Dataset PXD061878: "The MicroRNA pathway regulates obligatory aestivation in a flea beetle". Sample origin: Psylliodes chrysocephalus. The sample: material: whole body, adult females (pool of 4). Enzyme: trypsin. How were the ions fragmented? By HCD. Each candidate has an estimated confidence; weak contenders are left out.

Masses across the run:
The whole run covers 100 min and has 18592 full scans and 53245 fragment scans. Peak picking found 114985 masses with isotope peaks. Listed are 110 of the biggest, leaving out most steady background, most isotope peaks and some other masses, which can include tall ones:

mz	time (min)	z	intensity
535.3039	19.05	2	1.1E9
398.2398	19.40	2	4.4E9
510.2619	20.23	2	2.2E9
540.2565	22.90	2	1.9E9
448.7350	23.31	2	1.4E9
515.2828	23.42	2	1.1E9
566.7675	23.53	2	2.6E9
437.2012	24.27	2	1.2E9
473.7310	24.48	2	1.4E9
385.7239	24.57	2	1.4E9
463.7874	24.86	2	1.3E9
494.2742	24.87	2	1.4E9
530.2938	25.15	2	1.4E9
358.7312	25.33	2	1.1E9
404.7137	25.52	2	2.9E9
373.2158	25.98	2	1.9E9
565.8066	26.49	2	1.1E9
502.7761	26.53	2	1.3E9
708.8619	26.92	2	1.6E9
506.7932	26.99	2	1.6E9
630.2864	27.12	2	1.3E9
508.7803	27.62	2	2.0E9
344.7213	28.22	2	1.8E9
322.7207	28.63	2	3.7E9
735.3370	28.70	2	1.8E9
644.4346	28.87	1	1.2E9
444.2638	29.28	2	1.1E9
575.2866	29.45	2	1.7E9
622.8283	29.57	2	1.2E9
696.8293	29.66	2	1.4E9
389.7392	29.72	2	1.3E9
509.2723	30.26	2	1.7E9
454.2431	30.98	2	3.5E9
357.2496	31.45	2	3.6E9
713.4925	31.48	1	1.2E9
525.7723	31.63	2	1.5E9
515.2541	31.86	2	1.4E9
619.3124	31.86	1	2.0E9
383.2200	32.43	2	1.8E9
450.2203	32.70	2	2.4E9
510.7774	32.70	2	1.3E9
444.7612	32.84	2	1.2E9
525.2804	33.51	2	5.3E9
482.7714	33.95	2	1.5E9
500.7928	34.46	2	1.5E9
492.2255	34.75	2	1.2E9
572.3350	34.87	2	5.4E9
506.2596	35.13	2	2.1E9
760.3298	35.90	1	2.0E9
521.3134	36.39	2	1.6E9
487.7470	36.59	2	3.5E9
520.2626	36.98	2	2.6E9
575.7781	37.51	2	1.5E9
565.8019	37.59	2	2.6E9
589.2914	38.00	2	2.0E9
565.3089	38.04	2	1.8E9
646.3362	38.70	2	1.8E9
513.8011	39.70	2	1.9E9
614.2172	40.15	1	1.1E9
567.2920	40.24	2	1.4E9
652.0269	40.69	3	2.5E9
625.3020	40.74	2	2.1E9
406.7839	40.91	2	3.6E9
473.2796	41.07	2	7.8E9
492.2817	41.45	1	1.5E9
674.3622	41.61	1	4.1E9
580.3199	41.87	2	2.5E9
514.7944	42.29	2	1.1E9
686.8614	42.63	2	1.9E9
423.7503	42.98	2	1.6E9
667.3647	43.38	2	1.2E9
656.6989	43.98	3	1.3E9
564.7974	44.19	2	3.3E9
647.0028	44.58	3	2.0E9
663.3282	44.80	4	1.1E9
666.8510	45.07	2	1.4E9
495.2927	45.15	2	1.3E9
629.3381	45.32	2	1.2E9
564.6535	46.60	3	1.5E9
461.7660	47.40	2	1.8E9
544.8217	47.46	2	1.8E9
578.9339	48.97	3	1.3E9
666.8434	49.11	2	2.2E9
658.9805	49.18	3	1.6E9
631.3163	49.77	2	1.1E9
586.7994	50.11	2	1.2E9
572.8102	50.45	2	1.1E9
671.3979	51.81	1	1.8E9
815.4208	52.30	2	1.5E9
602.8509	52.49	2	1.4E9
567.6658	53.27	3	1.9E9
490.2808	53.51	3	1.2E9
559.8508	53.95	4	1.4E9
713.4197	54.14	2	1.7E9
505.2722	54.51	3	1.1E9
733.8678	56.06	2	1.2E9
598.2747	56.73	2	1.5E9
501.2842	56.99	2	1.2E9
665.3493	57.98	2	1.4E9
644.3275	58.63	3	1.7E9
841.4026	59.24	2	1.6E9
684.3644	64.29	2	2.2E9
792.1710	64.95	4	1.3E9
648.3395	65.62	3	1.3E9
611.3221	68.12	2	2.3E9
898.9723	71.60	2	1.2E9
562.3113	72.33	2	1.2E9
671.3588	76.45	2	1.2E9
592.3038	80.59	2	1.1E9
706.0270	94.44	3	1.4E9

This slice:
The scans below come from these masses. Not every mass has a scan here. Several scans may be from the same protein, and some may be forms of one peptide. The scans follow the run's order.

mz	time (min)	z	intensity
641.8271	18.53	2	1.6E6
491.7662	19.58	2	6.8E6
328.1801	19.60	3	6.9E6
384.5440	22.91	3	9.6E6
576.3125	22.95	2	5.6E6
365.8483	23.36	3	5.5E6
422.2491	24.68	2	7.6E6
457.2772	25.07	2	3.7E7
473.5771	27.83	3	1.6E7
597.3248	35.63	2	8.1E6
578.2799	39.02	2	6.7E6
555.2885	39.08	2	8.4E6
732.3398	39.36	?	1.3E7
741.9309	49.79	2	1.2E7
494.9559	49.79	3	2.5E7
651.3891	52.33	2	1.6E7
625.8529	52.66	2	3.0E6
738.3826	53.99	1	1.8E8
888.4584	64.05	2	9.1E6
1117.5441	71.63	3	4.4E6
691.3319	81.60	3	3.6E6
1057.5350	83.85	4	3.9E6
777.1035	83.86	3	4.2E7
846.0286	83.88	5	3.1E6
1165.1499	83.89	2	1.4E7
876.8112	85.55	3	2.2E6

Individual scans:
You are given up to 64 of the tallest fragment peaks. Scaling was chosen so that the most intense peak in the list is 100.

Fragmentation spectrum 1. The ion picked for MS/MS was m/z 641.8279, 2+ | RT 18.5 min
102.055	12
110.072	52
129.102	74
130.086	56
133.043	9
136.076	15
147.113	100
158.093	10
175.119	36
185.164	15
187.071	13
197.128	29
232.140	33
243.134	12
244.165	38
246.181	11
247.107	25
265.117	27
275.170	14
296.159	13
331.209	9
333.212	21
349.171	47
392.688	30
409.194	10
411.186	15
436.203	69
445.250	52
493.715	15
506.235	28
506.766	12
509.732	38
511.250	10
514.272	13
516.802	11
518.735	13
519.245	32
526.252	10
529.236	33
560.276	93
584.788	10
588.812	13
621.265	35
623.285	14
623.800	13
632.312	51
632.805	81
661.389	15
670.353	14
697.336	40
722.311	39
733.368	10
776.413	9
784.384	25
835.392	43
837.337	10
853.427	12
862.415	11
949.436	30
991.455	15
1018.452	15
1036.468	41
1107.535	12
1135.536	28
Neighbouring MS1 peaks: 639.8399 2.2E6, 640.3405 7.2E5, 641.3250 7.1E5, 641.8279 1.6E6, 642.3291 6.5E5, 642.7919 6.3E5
Ranking: {"RAYDDTLNSVK selected as M+1": "99%"}
What each peak is:
mz,ion
129.102,y(1)-H2O+
130.086,y(1)-NH3+
136.076,imm Y
147.113,y(1)+
246.181,y(2)+
333.212,y(3)+
409.194,b(7)-H2O++
506.235,b(4)+
509.732,b(9)-H2O++
518.735,b(9)++
519.245,y(9)-NH3++
621.265,b(5)+
632.805,parent-NH3++
661.389,y(6)+
722.311,b(6)+
776.413,y(7)+
835.392,b(7)+
949.436,b(8)+
1018.452,b(9)-H2O+
1036.468,b(9)+
1107.535,y(10)-H2O+
1135.536,b(10)+

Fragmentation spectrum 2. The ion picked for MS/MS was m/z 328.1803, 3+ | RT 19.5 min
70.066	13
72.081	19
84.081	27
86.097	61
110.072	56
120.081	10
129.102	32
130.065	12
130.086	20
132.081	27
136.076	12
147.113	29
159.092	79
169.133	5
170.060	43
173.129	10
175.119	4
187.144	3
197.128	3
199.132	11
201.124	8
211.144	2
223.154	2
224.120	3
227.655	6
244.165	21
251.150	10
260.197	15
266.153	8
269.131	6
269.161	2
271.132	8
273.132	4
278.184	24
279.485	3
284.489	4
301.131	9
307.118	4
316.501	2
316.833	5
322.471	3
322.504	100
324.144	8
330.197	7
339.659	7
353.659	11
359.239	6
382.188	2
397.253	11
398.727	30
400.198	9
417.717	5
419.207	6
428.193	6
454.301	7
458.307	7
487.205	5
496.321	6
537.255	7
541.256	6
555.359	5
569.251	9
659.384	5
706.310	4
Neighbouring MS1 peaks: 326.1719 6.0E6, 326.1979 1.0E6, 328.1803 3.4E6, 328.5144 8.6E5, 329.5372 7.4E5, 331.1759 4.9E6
Ranking: {"WHYVHLK": "99%"}
What each peak is:
mz,ion
72.081,imm V
84.081,imm K-NH3
86.097,imm L/I
110.072,imm H
129.102,y(1)-H2O+
130.086,y(1)-NH3+
136.076,imm Y
147.113,y(1)+
159.092,imm W
199.132,y(3)++
223.154,int. HL-CO
251.150,int. HL
260.197,y(2)+
266.153,y(6)+++
273.132,int. HY-CO
301.131,int. HY
322.504,parent-NH3+++
324.144,b(2)+
330.197,y(5)++
397.253,y(3)+
398.727,y(6)++
400.198,int. HYV
487.205,b(3)+
496.321,y(4)+
537.255,int. HYVH
659.384,y(5)+

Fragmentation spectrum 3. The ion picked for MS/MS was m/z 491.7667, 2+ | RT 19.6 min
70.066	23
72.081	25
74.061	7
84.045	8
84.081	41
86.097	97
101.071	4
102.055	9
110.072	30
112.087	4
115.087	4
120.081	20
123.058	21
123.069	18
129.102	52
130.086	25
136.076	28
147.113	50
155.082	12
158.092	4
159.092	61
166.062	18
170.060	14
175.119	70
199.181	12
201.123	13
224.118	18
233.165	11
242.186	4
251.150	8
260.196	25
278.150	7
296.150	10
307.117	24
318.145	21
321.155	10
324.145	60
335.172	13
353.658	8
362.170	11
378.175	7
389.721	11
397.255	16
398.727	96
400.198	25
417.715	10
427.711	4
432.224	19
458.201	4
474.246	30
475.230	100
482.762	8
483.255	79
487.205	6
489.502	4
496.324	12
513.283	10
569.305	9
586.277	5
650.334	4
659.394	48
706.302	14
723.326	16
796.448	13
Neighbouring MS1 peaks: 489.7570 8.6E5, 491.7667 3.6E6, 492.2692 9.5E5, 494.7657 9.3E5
The same neutral mass as scan 2, in a different charge state and at about the same time. Shared peaks include that scan's b(2)+, b(3)+, y(1)+, y(2)+, y(3)+, y(4)+, y(5)+ and y(6)++.
Ranking: {"WHYVHLK": "99%"}
What each peak is:
mz,ion
72.081,imm V
84.081,imm K-NH3
86.097,imm L/I
110.072,imm H
129.102,y(1)-H2O+
130.086,y(1)-NH3+
136.076,imm Y
147.113,y(1)+
159.092,imm W
242.186,y(2)-H2O+
251.150,int. HL
260.196,y(2)+
296.150,a(2)+
324.145,b(2)+
362.170,b(5)++
397.255,y(3)+
398.727,y(6)++
400.198,int. HYV
482.762,parent-H2O++
483.255,parent-NH3++
487.205,b(3)+
496.324,y(4)+
513.283,int. YVHL
586.277,b(4)+
659.394,y(5)+
796.448,y(6)+

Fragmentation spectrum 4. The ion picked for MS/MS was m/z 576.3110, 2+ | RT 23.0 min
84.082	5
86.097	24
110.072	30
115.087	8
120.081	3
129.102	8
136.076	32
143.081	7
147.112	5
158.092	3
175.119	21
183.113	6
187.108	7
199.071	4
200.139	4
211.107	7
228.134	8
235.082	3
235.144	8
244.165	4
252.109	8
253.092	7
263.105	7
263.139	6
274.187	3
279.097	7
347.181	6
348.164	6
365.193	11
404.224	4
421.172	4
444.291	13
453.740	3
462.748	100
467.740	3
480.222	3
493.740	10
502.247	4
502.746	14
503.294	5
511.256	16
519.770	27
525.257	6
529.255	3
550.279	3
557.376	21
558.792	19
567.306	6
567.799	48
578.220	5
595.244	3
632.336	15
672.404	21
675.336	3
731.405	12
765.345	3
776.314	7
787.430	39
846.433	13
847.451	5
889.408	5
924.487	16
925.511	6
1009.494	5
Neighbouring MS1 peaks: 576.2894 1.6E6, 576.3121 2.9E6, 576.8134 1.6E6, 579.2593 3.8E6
Ranking: {"LNHDDIGLVR": "99%"}
What each peak is:
mz,ion
86.097,imm L/I
110.072,imm H
158.092,y(1)-NH3+
175.119,y(1)+
200.139,a(2)+
211.107,b(2)-NH3+
228.134,b(2)+
252.109,int. NH
253.092,int. HD
274.187,y(2)+
347.181,b(3)-H2O+
348.164,b(3)-NH3+
365.193,b(3)+
444.291,y(4)+
453.740,y(8)-H2O++
462.748,y(8)++
480.222,b(4)+
511.256,y(9)-NH3++
519.770,y(9)++
557.376,y(5)+
567.306,parent-H2O++
567.799,parent-NH3++
578.220,b(5)-NH3+
595.244,b(5)+
672.404,y(6)+
765.345,b(7)+
787.430,y(7)+
924.487,y(8)+

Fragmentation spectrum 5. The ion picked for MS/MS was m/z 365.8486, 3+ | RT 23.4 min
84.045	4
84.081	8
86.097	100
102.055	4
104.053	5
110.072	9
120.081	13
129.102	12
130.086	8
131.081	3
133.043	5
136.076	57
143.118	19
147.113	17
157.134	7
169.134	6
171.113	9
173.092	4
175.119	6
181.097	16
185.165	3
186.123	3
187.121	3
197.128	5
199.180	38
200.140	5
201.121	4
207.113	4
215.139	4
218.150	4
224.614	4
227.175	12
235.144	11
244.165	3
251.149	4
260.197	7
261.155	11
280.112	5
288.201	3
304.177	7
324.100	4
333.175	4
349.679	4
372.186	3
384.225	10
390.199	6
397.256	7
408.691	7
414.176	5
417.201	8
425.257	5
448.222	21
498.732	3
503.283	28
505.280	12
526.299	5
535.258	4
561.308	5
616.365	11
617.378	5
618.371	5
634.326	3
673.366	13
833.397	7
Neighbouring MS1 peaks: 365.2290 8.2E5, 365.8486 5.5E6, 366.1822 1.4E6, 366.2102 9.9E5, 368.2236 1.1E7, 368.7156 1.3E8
Ranking: {"VYC[Carbamidomethyl]FEHLK": "99%"}
What each peak is:
mz,ion
84.045,imm E-H2O
84.081,imm K-NH3
86.097,imm L/I
102.055,imm E
110.072,imm H
120.081,imm F
129.102,y(1)-H2O+
130.086,y(1)-NH3+
133.043,imm C(cam)
136.076,imm Y
147.113,y(1)+
235.144,a(2)+
251.149,int. HL
260.197,y(2)+
324.100,int. YC[Carbamidomethyl]
397.256,y(3)+
408.691,y(6)-NH3++
414.176,int. FEH
417.201,y(6)++
498.732,y(7)++
526.299,y(4)+
673.366,y(5)+
833.397,y(6)+

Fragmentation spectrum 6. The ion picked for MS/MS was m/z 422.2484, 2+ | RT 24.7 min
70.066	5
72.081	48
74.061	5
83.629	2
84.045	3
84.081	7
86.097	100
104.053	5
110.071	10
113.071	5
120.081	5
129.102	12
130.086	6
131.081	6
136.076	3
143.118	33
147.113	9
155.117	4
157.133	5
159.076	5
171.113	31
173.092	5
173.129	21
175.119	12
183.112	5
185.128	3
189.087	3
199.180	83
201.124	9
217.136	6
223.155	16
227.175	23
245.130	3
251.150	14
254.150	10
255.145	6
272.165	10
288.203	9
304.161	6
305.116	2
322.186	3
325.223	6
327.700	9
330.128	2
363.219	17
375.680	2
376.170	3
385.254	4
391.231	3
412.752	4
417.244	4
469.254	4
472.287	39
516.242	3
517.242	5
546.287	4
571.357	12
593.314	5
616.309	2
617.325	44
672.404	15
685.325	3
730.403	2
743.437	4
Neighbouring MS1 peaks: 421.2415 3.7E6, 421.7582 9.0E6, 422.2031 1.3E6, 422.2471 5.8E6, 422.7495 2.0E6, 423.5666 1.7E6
Ranking: {"LIAEEIR": "90%"}
What each peak is:
mz,ion
84.045,imm E-H2O
86.097,imm L/I
175.119,y(1)+
199.180,a(2)+
227.175,b(2)+
288.203,y(2)+
330.128,int. AEE
417.244,y(3)+
546.287,y(4)+
617.325,y(5)+
730.403,y(6)+

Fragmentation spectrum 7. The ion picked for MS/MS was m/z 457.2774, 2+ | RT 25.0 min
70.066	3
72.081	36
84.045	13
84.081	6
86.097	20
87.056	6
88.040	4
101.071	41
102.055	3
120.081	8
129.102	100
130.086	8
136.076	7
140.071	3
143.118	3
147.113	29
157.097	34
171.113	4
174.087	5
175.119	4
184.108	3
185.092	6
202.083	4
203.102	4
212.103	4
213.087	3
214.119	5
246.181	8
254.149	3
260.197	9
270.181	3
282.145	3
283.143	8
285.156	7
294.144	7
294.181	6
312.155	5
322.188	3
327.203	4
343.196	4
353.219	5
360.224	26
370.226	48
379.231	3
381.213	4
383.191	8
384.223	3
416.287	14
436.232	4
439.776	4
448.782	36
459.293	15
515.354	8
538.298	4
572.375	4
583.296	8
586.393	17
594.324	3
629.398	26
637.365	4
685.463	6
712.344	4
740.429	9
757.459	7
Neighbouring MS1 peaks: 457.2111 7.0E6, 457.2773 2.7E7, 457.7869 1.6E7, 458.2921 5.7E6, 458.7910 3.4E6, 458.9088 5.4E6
Ranking: {"GVQGLVNVK": "99%"}
What each peak is:
mz,ion
72.081,imm V
84.045,imm Q-NH3
84.081,imm K-NH3
86.097,imm L/I
87.056,imm N
101.071,imm Q
129.102,a(2)+
130.086,y(1)-NH3+
143.118,int. GL-CO
147.113,y(1)+
157.097,b(2)+
171.113,int. GL
214.119,int. VN
246.181,y(2)+
270.181,int. GLV
285.156,b(3)+
327.203,int. LVN
343.196,y(3)-NH3+
360.224,y(3)+
379.231,y(7)++
384.223,int. GLVN
459.293,y(4)+
572.375,y(5)+
629.398,y(6)+
740.429,y(7)-NH3+
757.459,y(7)+

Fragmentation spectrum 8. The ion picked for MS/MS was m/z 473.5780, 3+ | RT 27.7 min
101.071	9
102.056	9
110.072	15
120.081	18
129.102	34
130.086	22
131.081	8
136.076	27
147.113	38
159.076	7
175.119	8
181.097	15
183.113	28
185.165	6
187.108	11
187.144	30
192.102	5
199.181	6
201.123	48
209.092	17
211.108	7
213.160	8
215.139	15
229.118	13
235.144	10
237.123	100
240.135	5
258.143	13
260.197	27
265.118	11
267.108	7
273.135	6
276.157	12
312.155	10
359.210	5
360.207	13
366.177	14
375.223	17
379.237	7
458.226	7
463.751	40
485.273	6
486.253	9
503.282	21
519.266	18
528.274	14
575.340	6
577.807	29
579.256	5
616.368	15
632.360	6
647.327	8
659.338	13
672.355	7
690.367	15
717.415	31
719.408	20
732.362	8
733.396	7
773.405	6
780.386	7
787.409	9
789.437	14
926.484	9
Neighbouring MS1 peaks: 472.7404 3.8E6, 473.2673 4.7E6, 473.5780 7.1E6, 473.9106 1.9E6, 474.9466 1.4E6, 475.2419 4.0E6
Ranking: {"TYVEHVDSLVEK": "99%"}
What each peak is:
mz,ion
102.056,imm E
110.072,imm H
129.102,y(1)-H2O+
130.086,y(1)-NH3+
136.076,imm Y
147.113,y(1)+
183.113,int. SL-H2O
185.165,int. LV-CO
201.123,int. SL
211.108,int. VE-H2O
213.160,int. LV
229.118,int. VE
237.123,a(2)+
258.143,y(2)-H2O+
265.118,b(2)+
267.108,int. EH
276.157,y(2)+
366.177,int. VEH
375.223,y(3)+
463.751,y(8)++
519.266,y(9)-H2O++
528.274,y(9)++
575.340,y(5)+
577.807,y(10)++
659.338,y(11)++
672.355,y(6)-H2O+
690.367,y(6)+
789.437,y(7)+

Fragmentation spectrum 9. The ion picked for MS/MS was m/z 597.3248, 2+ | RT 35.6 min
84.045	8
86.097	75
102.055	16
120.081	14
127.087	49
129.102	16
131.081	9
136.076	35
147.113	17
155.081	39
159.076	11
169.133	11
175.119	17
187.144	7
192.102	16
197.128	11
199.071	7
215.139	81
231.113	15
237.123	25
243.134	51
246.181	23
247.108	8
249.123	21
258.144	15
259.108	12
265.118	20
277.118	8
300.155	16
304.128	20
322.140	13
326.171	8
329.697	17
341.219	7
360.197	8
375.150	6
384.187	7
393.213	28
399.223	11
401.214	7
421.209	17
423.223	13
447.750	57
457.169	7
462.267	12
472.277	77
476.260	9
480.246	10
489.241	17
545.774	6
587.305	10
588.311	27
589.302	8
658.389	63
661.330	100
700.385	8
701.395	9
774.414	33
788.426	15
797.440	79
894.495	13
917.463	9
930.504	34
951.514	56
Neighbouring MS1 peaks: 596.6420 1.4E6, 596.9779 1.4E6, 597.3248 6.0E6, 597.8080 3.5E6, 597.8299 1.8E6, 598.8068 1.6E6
Ranking: {"LEGPPLDPEVK": "99%"}
What each peak is:
mz,ion
84.045,imm E-H2O
86.097,imm L/I
102.055,imm E
127.087,int. GP-CO
129.102,y(1)-H2O+
147.113,y(1)+
155.081,int. GP
215.139,a(2)+
243.134,b(2)+
246.181,y(2)+
300.155,b(3)+
326.171,int. PLD
399.223,y(7)++
423.223,int. PPLD
447.750,y(8)++
472.277,y(4)+
476.260,y(9)++
587.305,y(5)+
700.385,y(6)+
797.440,y(7)+
894.495,y(8)+
951.514,y(9)+

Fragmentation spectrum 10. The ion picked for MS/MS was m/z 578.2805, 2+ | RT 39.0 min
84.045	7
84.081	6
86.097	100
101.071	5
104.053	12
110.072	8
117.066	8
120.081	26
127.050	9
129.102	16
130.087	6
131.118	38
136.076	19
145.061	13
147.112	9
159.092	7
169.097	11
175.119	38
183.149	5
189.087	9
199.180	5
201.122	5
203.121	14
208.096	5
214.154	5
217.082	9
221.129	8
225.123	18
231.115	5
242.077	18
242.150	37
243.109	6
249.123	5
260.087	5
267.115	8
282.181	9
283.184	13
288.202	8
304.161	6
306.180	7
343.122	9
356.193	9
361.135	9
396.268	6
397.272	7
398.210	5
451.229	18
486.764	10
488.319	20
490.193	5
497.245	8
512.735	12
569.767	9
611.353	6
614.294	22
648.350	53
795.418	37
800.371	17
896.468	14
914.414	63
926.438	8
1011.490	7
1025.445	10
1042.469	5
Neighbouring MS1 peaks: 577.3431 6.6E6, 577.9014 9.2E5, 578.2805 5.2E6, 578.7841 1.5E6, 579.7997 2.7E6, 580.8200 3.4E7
Ranking: {"LQNWYFER": "99%"}
What each peak is:
mz,ion
84.045,imm E-H2O
86.097,imm L/I
101.071,imm Q
120.081,imm F
136.076,imm Y
159.092,imm W
175.119,y(1)+
214.154,a(2)+
225.123,b(2)-NH3+
242.150,b(2)+
243.109,int. QN
304.161,y(2)+
356.193,b(3)+
451.229,y(3)+
512.735,y(7)-H2O++
569.767,parent-NH3++
614.294,y(4)+
800.371,y(5)+
914.414,y(6)+
1025.445,y(7)-NH3+
1042.469,y(7)+

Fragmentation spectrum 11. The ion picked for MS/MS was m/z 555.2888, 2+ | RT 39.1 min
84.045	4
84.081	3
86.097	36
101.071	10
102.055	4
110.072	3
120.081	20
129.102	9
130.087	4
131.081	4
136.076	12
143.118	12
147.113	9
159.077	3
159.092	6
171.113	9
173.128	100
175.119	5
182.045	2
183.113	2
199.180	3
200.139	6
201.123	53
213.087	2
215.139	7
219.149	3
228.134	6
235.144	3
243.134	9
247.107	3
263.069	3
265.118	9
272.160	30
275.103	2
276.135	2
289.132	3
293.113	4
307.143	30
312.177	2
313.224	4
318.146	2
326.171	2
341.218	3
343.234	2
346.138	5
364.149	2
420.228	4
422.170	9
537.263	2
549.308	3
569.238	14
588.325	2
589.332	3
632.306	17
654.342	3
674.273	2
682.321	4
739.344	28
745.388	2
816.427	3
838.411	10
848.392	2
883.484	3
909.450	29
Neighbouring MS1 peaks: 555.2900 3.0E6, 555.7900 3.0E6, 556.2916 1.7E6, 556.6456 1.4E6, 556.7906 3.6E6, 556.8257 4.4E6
Ranking: {"TVAVGIFDC[Carbamidomethyl]K": "99%"}
What each peak is:
mz,ion
84.081,imm K-NH3
86.097,imm L/I
120.081,imm F
129.102,y(1)-H2O+
130.087,y(1)-NH3+
143.118,int. VA-CO
147.113,y(1)+
171.113,int. VA
173.128,a(2)+
183.113,b(2)-H2O+
201.123,b(2)+
228.134,int. AVG
272.160,b(3)+
289.132,y(2)-H2O+
307.143,y(2)+
341.218,int. AVGI
422.170,y(3)+
569.238,y(4)+
682.321,y(5)+
739.344,y(6)+
838.411,y(7)+
909.450,y(8)+

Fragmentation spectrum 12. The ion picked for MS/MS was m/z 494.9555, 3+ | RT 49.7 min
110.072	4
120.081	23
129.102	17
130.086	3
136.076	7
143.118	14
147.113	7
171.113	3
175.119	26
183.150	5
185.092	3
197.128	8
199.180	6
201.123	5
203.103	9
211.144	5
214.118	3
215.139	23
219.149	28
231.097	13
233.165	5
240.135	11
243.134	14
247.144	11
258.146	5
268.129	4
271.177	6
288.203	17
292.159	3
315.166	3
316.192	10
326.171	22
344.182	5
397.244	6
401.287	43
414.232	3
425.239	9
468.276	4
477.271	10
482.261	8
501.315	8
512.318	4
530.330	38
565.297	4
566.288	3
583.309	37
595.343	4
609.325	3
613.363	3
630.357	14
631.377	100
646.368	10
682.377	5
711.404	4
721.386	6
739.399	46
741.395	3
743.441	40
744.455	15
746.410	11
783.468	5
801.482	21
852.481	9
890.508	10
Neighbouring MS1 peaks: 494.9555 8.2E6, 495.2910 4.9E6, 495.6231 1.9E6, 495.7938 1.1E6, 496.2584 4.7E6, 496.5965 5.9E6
Ranking: {"KEPLDVGITEIIR": "99%"}
What each peak is:
mz,ion
143.118,int. GI-CO
171.113,int. GI
175.119,y(1)+
183.150,int. PL-CO
197.128,int. IT-H2O
203.103,int. TE-CO
211.144,int. PL
215.139,int. IT
231.097,int. TE
240.135,b(2)-H2O+
243.134,int. EI
258.146,b(2)+
271.177,y(2)-NH3+
288.203,y(2)+
292.159,b(5)++
316.192,y(5)++
326.171,int. PLD
344.182,int. ITE
401.287,y(3)+
425.239,int. PLDV
477.271,b(9)++
482.261,int. PLDVG
512.318,y(4)-H2O+
530.330,y(4)+
565.297,b(5)-H2O+
583.309,b(5)+
595.343,int. PLDVGI
613.363,y(11)++
631.377,y(5)+
682.377,b(6)+
711.404,a(7)+
721.386,b(7)-H2O+
739.399,b(7)+
744.455,y(6)+
783.468,y(7)-H2O+
801.482,y(7)+
852.481,b(8)+

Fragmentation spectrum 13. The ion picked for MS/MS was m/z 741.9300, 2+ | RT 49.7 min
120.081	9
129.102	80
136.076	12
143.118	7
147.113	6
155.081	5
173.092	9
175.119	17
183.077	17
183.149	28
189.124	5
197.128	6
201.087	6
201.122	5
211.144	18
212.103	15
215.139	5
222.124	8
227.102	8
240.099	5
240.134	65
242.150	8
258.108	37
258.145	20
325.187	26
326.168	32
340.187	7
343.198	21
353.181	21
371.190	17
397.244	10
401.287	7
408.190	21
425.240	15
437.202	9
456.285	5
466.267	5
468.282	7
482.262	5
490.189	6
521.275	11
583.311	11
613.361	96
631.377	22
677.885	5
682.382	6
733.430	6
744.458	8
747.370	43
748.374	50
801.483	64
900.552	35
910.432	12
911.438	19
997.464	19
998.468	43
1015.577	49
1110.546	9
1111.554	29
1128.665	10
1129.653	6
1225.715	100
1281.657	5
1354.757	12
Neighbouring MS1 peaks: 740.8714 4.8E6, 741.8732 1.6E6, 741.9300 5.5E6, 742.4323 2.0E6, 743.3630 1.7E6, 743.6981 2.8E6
The same neutral mass as scan 12, in a different charge state and at about the same time. The peaks in common include scan 12's b(5)+, b(6)+, y(1)+, y(3)+, y(5)+, y(6)+, y(7)+ and y(11)++.
Ranking: {"KEPLDVGITEIIR": "99%"}
What each peak is:
mz,ion
175.119,y(1)+
183.149,int. PL-CO
197.128,int. IT-H2O
211.144,int. PL
215.139,int. IT
227.102,int. EP
240.134,b(2)-H2O+
258.145,b(2)+
326.168,int. PLD
340.187,int. EPL
401.287,y(3)+
425.240,int. PLDV
468.282,b(4)+
482.262,int. PLDVG
583.311,b(5)+
613.361,y(11)++
631.377,y(5)+
677.885,y(12)++
682.382,b(6)+
744.458,y(6)+
801.483,y(7)+
900.552,y(8)+
1015.577,y(9)+
1128.665,y(10)+
1225.715,y(11)+
1354.757,y(12)+
Probably mixed in: EAGLLSYPEIC[Carbamidomethyl]TK/2 at m/z 740.87, with y(1)+ 147.113, b(2)+ 201.087, b(3)+ 258.108, b(4)+ 371.190, y(3)+ 408.190, y(4)+ 521.275, y(6)+ 747.370, y(7)+ 910.432, y(8)+ 997.464, y(9)+ 1110.546

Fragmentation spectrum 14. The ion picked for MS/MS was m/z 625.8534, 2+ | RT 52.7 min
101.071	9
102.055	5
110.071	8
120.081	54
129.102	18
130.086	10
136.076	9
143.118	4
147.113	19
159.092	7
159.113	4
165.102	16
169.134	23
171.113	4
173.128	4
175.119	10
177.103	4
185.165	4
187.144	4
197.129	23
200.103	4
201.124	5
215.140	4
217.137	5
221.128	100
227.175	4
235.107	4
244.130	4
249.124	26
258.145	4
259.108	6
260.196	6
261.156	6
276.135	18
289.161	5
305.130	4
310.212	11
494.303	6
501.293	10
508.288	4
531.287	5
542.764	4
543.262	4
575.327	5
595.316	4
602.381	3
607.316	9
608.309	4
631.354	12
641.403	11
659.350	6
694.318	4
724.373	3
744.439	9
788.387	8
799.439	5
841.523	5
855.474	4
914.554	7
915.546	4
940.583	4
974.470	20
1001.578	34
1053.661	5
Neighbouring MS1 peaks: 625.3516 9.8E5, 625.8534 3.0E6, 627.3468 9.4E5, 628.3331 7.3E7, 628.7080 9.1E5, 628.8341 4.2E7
Ranking: {"TFSGLIHSFLK selected as M+1": "99%"}
What each peak is:
mz,ion
110.071,imm H
120.081,imm F
129.102,y(1)-H2O+
130.086,y(1)-NH3+
143.118,int. GL-CO
147.113,y(1)+
171.113,int. GL
221.128,a(2)+
227.175,int. LI
235.107,int. FS
249.124,b(2)+
258.145,int. SGL
260.196,y(2)+
494.303,y(4)+
501.293,y(9)++
631.354,y(5)+
744.439,y(6)+
914.554,y(8)+
1001.578,y(9)+

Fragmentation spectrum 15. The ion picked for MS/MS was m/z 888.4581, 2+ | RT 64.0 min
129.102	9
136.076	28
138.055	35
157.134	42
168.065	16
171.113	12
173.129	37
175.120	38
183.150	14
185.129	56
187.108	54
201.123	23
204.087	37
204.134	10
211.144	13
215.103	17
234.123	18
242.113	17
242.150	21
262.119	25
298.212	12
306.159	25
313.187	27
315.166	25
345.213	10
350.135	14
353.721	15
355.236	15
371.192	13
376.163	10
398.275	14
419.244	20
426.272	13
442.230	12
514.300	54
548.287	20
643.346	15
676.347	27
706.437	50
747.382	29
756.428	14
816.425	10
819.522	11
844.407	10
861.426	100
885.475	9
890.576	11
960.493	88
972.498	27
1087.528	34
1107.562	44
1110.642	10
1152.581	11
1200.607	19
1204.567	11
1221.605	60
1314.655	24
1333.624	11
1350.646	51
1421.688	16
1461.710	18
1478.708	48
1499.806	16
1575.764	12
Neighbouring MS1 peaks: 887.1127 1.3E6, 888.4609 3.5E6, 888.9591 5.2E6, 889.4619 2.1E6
Ranking: {"ALLGAENFVNAQEIMR": "99%"}
What each peak is:
mz,ion
157.134,a(2)+
171.113,int. LG
175.120,y(1)+
185.129,b(2)+
234.123,int. NF-CO
242.150,int. LGA
262.119,int. NF
298.212,b(3)+
306.159,y(2)+
355.236,b(4)+
371.192,int. QEI
398.275,a(5)+
419.244,y(3)+
426.272,b(5)+
442.230,int. AQEI
548.287,y(4)+
676.347,y(5)+
747.382,y(6)+
816.425,b(8)+
861.426,y(7)+
960.493,y(8)+
1107.562,y(9)+
1221.605,y(10)+
1333.624,y(11)-NH3+
1350.646,y(11)+
1421.688,y(12)+
1478.708,y(13)+

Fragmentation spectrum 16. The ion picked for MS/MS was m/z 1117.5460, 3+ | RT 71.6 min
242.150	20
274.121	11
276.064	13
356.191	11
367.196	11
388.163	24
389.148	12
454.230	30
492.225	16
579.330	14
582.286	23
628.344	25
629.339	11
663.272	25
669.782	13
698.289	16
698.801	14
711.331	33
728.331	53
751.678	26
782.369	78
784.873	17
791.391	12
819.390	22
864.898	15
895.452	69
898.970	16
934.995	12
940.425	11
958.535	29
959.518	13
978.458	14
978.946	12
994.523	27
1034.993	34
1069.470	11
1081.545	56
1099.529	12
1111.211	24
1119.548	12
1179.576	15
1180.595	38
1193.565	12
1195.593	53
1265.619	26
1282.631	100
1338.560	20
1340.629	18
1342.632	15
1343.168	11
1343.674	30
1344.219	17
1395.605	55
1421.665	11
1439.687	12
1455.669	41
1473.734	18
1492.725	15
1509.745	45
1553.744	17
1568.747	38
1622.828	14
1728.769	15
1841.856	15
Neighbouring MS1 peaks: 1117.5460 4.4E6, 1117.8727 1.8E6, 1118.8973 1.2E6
Ranking: {"IQISHPEFEVC[Carbamidomethyl]DLC[Carbamidomethyl]LNLSNSVIAEQSGYK": "90%"}
What each peak is:
mz,ion
242.150,b(2)+
274.121,int. LC[Carbamidomethyl]
276.064,int. C[Carbamidomethyl]D
367.196,y(3)+
388.163,int. C[Carbamidomethyl]LN
389.148,int. EVC[Carbamidomethyl]
454.230,y(4)+
579.330,b(5)+
582.286,y(5)+
711.331,y(6)+
728.331,b(12)++
782.369,y(7)+
784.873,b(13)++
864.898,b(14)++
895.452,y(8)+
978.458,b(16)++
994.523,y(9)+
1034.993,b(17)++
1081.545,b(9)+
1180.595,b(10)+
1195.593,y(11)+
1265.619,y(12)-NH3+
1282.631,y(12)+
1340.629,b(11)+
1455.669,b(12)+
1492.725,b(26)++
1509.745,y(14)+
1568.747,b(13)+
1622.828,y(15)+
1728.769,b(14)+
1841.856,b(15)+

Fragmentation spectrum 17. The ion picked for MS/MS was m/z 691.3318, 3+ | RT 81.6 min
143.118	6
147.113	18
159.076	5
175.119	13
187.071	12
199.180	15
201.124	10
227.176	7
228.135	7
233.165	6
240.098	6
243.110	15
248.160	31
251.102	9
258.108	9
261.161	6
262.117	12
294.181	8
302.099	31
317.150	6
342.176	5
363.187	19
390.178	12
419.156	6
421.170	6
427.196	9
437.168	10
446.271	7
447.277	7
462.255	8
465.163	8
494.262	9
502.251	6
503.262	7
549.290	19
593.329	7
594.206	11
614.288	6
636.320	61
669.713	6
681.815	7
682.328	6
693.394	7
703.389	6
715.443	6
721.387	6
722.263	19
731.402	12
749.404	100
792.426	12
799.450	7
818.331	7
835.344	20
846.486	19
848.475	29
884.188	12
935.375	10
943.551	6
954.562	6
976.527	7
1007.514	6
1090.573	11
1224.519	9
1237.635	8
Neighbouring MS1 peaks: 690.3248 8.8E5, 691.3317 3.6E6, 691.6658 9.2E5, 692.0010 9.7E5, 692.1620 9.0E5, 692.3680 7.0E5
Ranking: {"ADDYEQIFNQVLSSVDTK": "99%"}
What each peak is:
mz,ion
147.113,y(1)+
159.076,a(2)+
187.071,b(2)+
201.124,int. LS
228.135,int. QV
233.165,int. IF-CO
240.098,int. EQ-H2O
243.110,int. NQ
248.160,y(2)+
258.108,int. EQ
261.161,int. IF
262.117,int. FN
302.099,b(3)+
342.176,int. NQV
363.187,y(3)+
390.178,int. FNQ
421.170,int. YEQ
437.168,a(4)+
462.255,y(4)+
465.163,b(4)+
503.262,int. QIFN
549.290,y(5)+
594.206,b(5)+
636.320,y(6)+
722.263,b(6)+
749.404,y(7)+
835.344,b(7)+
848.475,y(8)+
976.527,y(9)+
1090.573,y(10)+
1224.519,b(10)+
1237.635,y(11)+

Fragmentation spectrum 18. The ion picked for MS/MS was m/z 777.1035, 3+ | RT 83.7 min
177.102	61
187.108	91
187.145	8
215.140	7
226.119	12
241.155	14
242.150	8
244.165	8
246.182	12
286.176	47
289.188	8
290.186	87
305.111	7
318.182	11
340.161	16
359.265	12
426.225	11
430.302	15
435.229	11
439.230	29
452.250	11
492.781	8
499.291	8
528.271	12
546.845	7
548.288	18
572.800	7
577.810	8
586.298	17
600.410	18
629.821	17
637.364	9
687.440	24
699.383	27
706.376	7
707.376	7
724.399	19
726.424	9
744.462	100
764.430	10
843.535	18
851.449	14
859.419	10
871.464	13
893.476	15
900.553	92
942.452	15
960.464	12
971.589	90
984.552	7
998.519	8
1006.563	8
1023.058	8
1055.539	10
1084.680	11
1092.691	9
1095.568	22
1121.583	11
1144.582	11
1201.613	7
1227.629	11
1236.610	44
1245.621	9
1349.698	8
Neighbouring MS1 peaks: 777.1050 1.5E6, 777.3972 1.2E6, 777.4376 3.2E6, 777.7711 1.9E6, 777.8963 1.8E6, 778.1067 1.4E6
Ranking: {"SVVPQNVFLC[Carbamidomethyl]TIAGVGSGLALVK": "99%"}
What each peak is:
mz,ion
187.108,b(2)+
187.145,int. TI-CO
215.140,int. TI
226.119,int. PQ
242.150,int. IAG
246.182,y(2)+
286.176,b(3)+
340.161,int. PQN
359.265,y(3)+
430.302,y(4)+
439.230,int. VPQN
586.298,int. PQNVF
600.410,y(6)+
687.440,y(7)+
699.383,int. PQNVFL
707.376,b(7)-NH3+
724.399,b(7)+
744.462,y(8)+
843.535,y(9)+
871.464,b(8)+
900.553,y(10)+
971.589,y(11)+
984.552,b(9)+
1084.680,y(12)+
1144.582,b(10)+
1227.629,b(11)-H2O+
1245.621,b(11)+

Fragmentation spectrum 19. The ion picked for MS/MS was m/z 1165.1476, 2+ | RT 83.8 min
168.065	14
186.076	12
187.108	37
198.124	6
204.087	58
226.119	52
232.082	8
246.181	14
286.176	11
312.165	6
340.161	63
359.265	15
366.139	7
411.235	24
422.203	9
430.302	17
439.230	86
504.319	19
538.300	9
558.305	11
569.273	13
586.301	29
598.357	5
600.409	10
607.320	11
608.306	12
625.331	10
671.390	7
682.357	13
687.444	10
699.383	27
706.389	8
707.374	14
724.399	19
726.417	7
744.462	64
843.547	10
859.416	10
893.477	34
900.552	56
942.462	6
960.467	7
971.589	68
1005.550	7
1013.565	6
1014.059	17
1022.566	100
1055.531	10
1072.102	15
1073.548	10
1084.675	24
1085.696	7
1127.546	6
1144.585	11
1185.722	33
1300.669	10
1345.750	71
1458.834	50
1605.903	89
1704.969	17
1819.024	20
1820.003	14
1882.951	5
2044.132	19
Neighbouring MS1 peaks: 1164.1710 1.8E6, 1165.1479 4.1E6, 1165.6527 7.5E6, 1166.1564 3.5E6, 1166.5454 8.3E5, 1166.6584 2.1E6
Same neutral mass as scan 18, in a different charge state and at about the same time. Recurring here: scan 18's y(3)+, y(4)+, y(6)+, y(7)+, y(8)+, y(10)+, y(11)+ and y(12)+.
Ranking: {"SVVPQNVFLC[Carbamidomethyl]TIAGVGSGLALVK": "99%"}
What each peak is:
mz,ion
187.108,b(2)+
198.124,int. PQ-CO
226.119,int. PQ
246.181,y(2)+
286.176,b(3)+
340.161,int. PQN
359.265,y(3)+
430.302,y(4)+
439.230,int. VPQN
586.301,int. PQNVF
600.409,y(6)+
607.320,b(6)-H2O+
608.306,b(6)-NH3+
625.331,b(6)+
687.444,y(7)+
699.383,int. PQNVFL
706.389,b(7)-H2O+
707.374,b(7)-NH3+
724.399,b(7)+
744.462,y(8)+
900.552,y(10)+
971.589,y(11)+
1013.565,y(20)-H2O++
1014.059,y(20)-NH3++
1022.566,y(20)++
1072.102,y(21)++
1084.675,y(12)+
1127.546,b(10)-NH3+
1144.585,b(10)+
1185.722,y(13)+
1345.750,y(14)+
1458.834,y(15)+
1605.903,y(16)+
1704.969,y(17)+
1819.024,y(18)+
2044.132,y(20)+

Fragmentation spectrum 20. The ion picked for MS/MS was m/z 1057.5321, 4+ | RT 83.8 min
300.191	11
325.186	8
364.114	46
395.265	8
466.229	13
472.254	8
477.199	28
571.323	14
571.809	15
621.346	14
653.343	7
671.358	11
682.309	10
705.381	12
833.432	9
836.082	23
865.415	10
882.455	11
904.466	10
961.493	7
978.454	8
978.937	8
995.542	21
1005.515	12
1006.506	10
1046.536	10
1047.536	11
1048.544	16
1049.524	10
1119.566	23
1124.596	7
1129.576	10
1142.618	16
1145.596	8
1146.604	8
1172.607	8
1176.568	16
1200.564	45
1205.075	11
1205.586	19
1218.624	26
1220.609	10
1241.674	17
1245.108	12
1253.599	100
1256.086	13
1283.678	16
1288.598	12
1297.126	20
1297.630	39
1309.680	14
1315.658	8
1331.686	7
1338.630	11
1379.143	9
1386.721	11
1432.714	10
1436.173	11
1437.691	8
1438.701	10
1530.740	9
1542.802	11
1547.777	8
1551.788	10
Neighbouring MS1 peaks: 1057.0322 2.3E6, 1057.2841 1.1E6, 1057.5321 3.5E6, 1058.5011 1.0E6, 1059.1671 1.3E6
Ranking: {"VLSIEEPNIFVIN[Deamidated]YSPGPVDTDMFNTIVNTAQSDEVKK selected as M+2": "50%", "VLSIEEPNIFVINYSPGPVDTDMFNTIVNTAQSDEVKK selected as M+3": "40%"}
What each peak is for the leading candidate:
mz,ion
300.191,b(3)+
325.186,int. PNI
395.265,b(4)-H2O+
466.229,int. PGPVD
472.254,int. PNIF
571.323,int. PNIFV
653.343,b(6)-H2O+
671.358,b(6)+
705.381,y(6)+
833.432,y(7)+
836.082,y(23)+++
865.415,b(8)-NH3+
882.455,b(8)+
904.466,y(8)+
995.542,b(9)+
1005.515,y(9)+
1119.566,y(10)+
1124.596,b(10)-H2O+
1142.618,b(10)+
1176.568,y(21)++
1205.075,y(22)++
1205.586,y(22)++ 13C
1218.624,y(11)+
1241.674,b(11)+
1245.108,y(23)-NH3++
1253.599,y(23)++
1288.598,y(24)-NH3++
1297.126,y(24)++
1297.630,y(24)++ 13C
1436.173,y(26)++

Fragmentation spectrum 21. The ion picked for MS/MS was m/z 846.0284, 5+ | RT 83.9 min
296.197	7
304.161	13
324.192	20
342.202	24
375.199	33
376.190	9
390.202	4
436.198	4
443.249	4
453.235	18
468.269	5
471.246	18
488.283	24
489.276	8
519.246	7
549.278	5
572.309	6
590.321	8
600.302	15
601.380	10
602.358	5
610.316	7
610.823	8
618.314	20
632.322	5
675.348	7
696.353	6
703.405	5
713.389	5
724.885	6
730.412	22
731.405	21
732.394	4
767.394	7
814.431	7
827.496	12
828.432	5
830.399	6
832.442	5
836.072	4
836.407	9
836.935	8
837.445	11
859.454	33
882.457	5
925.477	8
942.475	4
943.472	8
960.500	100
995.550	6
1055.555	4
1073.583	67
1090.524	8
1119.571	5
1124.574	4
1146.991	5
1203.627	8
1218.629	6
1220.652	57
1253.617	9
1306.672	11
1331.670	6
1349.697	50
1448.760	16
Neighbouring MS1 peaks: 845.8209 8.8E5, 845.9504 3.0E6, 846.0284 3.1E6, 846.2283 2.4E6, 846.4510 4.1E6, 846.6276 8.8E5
Ranking: {"VLSIEEPNIFVINYSPGPVDTDMFNTIVNTAQSDEVKK selected as M+2": "55%"}
What each peak is:
mz,ion
836.072,y(23)+++
836.407,y(23)+++ 13C
882.457,b(8)+
995.550,b(9)+
1119.571,y(10)+
1218.629,y(11)+
1253.617,y(23)++

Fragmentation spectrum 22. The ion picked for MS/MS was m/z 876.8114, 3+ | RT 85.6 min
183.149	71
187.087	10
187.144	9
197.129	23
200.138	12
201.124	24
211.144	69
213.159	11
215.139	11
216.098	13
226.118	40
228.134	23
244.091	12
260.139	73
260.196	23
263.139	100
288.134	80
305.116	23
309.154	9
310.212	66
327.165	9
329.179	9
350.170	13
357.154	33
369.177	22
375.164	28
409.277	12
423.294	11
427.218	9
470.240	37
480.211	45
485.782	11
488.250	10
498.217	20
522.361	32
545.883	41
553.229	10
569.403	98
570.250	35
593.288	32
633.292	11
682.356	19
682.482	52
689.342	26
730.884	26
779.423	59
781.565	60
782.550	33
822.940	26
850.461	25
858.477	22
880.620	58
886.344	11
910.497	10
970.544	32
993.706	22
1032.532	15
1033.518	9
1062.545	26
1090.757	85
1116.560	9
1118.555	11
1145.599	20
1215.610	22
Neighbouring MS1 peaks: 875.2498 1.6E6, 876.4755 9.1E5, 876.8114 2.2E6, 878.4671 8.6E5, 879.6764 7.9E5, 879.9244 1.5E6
Ranking: {"TWSLYSDNPQTNEPLVVLPLVLK selected as M+2": "85%"}
What each peak is:
mz,ion
260.139,a(2)+
260.196,y(2)+
288.134,b(2)+
309.154,int. PQT-H2O
310.212,int. PLV
327.165,int. PQT
357.154,b(3)-H2O+
375.164,b(3)+
409.277,int. PLVV
423.294,int. VLPL
470.240,b(4)-H2O+
488.250,b(4)+
522.361,int. PLVVL
545.883,y(10)++
569.403,y(5)+
570.250,int. PQTNE
682.482,y(6)+
880.620,y(8)+
993.706,y(9)+
1090.757,y(10)+

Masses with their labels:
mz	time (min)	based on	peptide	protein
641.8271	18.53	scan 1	RAYDDTLNSVK selected as M+1	Peptidase C45 hydrolase domain-containing protein (A0A9P0DAF0)
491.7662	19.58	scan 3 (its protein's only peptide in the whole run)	WHYVHLK	Inorganic pyrophosphatase (A0A9P0CJ13) (rests on one peptide)
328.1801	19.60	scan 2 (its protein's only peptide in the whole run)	WHYVHLK	Inorganic pyrophosphatase (A0A9P0CJ13) (rests on one peptide)
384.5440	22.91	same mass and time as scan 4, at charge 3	LNHDDIGLVR	CLIP domain-containing serine protease (A0A9P0CQC8)
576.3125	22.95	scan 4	LNHDDIGLVR	CLIP domain-containing serine protease (A0A9P0CQC8)
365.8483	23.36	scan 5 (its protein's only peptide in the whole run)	VYC[Carbamidomethyl]FEHLK	Uncharacterized protein (A0A9P0GJ52) (rests on one peptide)
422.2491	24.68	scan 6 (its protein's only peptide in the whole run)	LIAEEIR	Ubiquitin-like domain-containing protein (A0A9P0GJY9) (rests on one peptide)
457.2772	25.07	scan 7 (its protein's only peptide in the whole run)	GVQGLVNVK	Uncharacterized protein (A0A9P0GCH4) (rests on one peptide)
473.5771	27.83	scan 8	TYVEHVDSLVEK	Uncharacterized protein (A0A9P0D055)
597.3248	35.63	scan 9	LEGPPLDPEVK	Uncharacterized protein (A0A9P0GC65)
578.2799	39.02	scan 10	LQNWYFER	Proteasome-associated protein ECM29 homolog (A0A9P0D5U3)
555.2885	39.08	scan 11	TVAVGIFDC[Carbamidomethyl]K	Peptidase C45 hydrolase domain-containing protein (A0A9P0DAF0)
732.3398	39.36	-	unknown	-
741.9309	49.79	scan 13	KEPLDVGITEIIR	CLIP domain-containing serine protease (A0A9P0CQC8)
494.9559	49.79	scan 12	KEPLDVGITEIIR	CLIP domain-containing serine protease (A0A9P0CQC8)
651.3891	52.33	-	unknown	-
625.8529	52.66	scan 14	TFSGLIHSFLK selected as M+1	Peptidase C45 hydrolase domain-containing protein (A0A9P0DAF0)
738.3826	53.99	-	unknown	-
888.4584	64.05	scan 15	ALLGAENFVNAQEIMR	Peptidase C45 hydrolase domain-containing protein (A0A9P0DAF0)
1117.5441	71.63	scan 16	IQISHPEFEVC[Carbamidomethyl]DLC[Carbamidomethyl]LNLSNSVIAEQSGYK	Uncharacterized protein (A0A9P0GC65)
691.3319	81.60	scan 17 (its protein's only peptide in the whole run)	ADDYEQIFNQVLSSVDTK	Sepiapterin reductase (A0A9P0D1P7) (rests on one peptide)
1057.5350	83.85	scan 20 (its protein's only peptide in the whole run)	VLSIEEPNIFVIN[Deamidated]YSPGPVDTDMFNTIVNTAQSDEVKK selected as M+2 (uncertain)	Sepiapterin reductase (A0A9P0D1P7) (rests on one peptide)
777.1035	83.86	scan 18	SVVPQNVFLC[Carbamidomethyl]TIAGVGSGLALVK	Uncharacterized protein (A0A9P0D055)
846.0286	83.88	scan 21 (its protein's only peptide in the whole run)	VLSIEEPNIFVINYSPGPVDTDMFNTIVNTAQSDEVKK selected as M+2 (uncertain)	Sepiapterin reductase (A0A9P0D1P7), if the peptide is right (rests on one peptide)
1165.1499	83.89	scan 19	SVVPQNVFLC[Carbamidomethyl]TIAGVGSGLALVK	Uncharacterized protein (A0A9P0D055)
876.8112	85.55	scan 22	TWSLYSDNPQTNEPLVVLPLVLK selected as M+2	Peptidase C45 hydrolase domain-containing protein (A0A9P0DAF0)

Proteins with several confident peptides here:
- Scans 1, 11, 14, 15 and 22: 5 peptides of Peptidase C45 hydrolase domain-containing protein (PSYICH_LOCUS11954, A0A9P0DAF0). These scans cover residues 37-47, 67-77, 222-237, 355-364 and 367-389 of its 393 residues.
- Scans 4, 12 and 13: 2 peptides of CLIP domain-containing serine protease (PSYICH_LOCUS7496, A0A9P0CQC8). These scans cover residues 193-205 and 215-224 of its 362 residues.
- Scans 8, 18 and 19: 2 peptides of Uncharacterized protein (PSYICH_LOCUS12095, A0A9P0D055). These scans cover residues 114-136 and 140-151 of its 153 residues.
- Scans 9 and 16: 2 peptides of Uncharacterized protein (PSYICH_LOCUS10403, A0A9P0GC65). These scans cover residues 52-80 and 101-111 of its 215 residues.
- Scans 17 and 20: 2 peptides of Sepiapterin reductase (PSYICH_LOCUS8808, A0A9P0D1P7). These scans cover residues 77-94 and 185-222 of its 262 residues. Scan 21 may belong here too.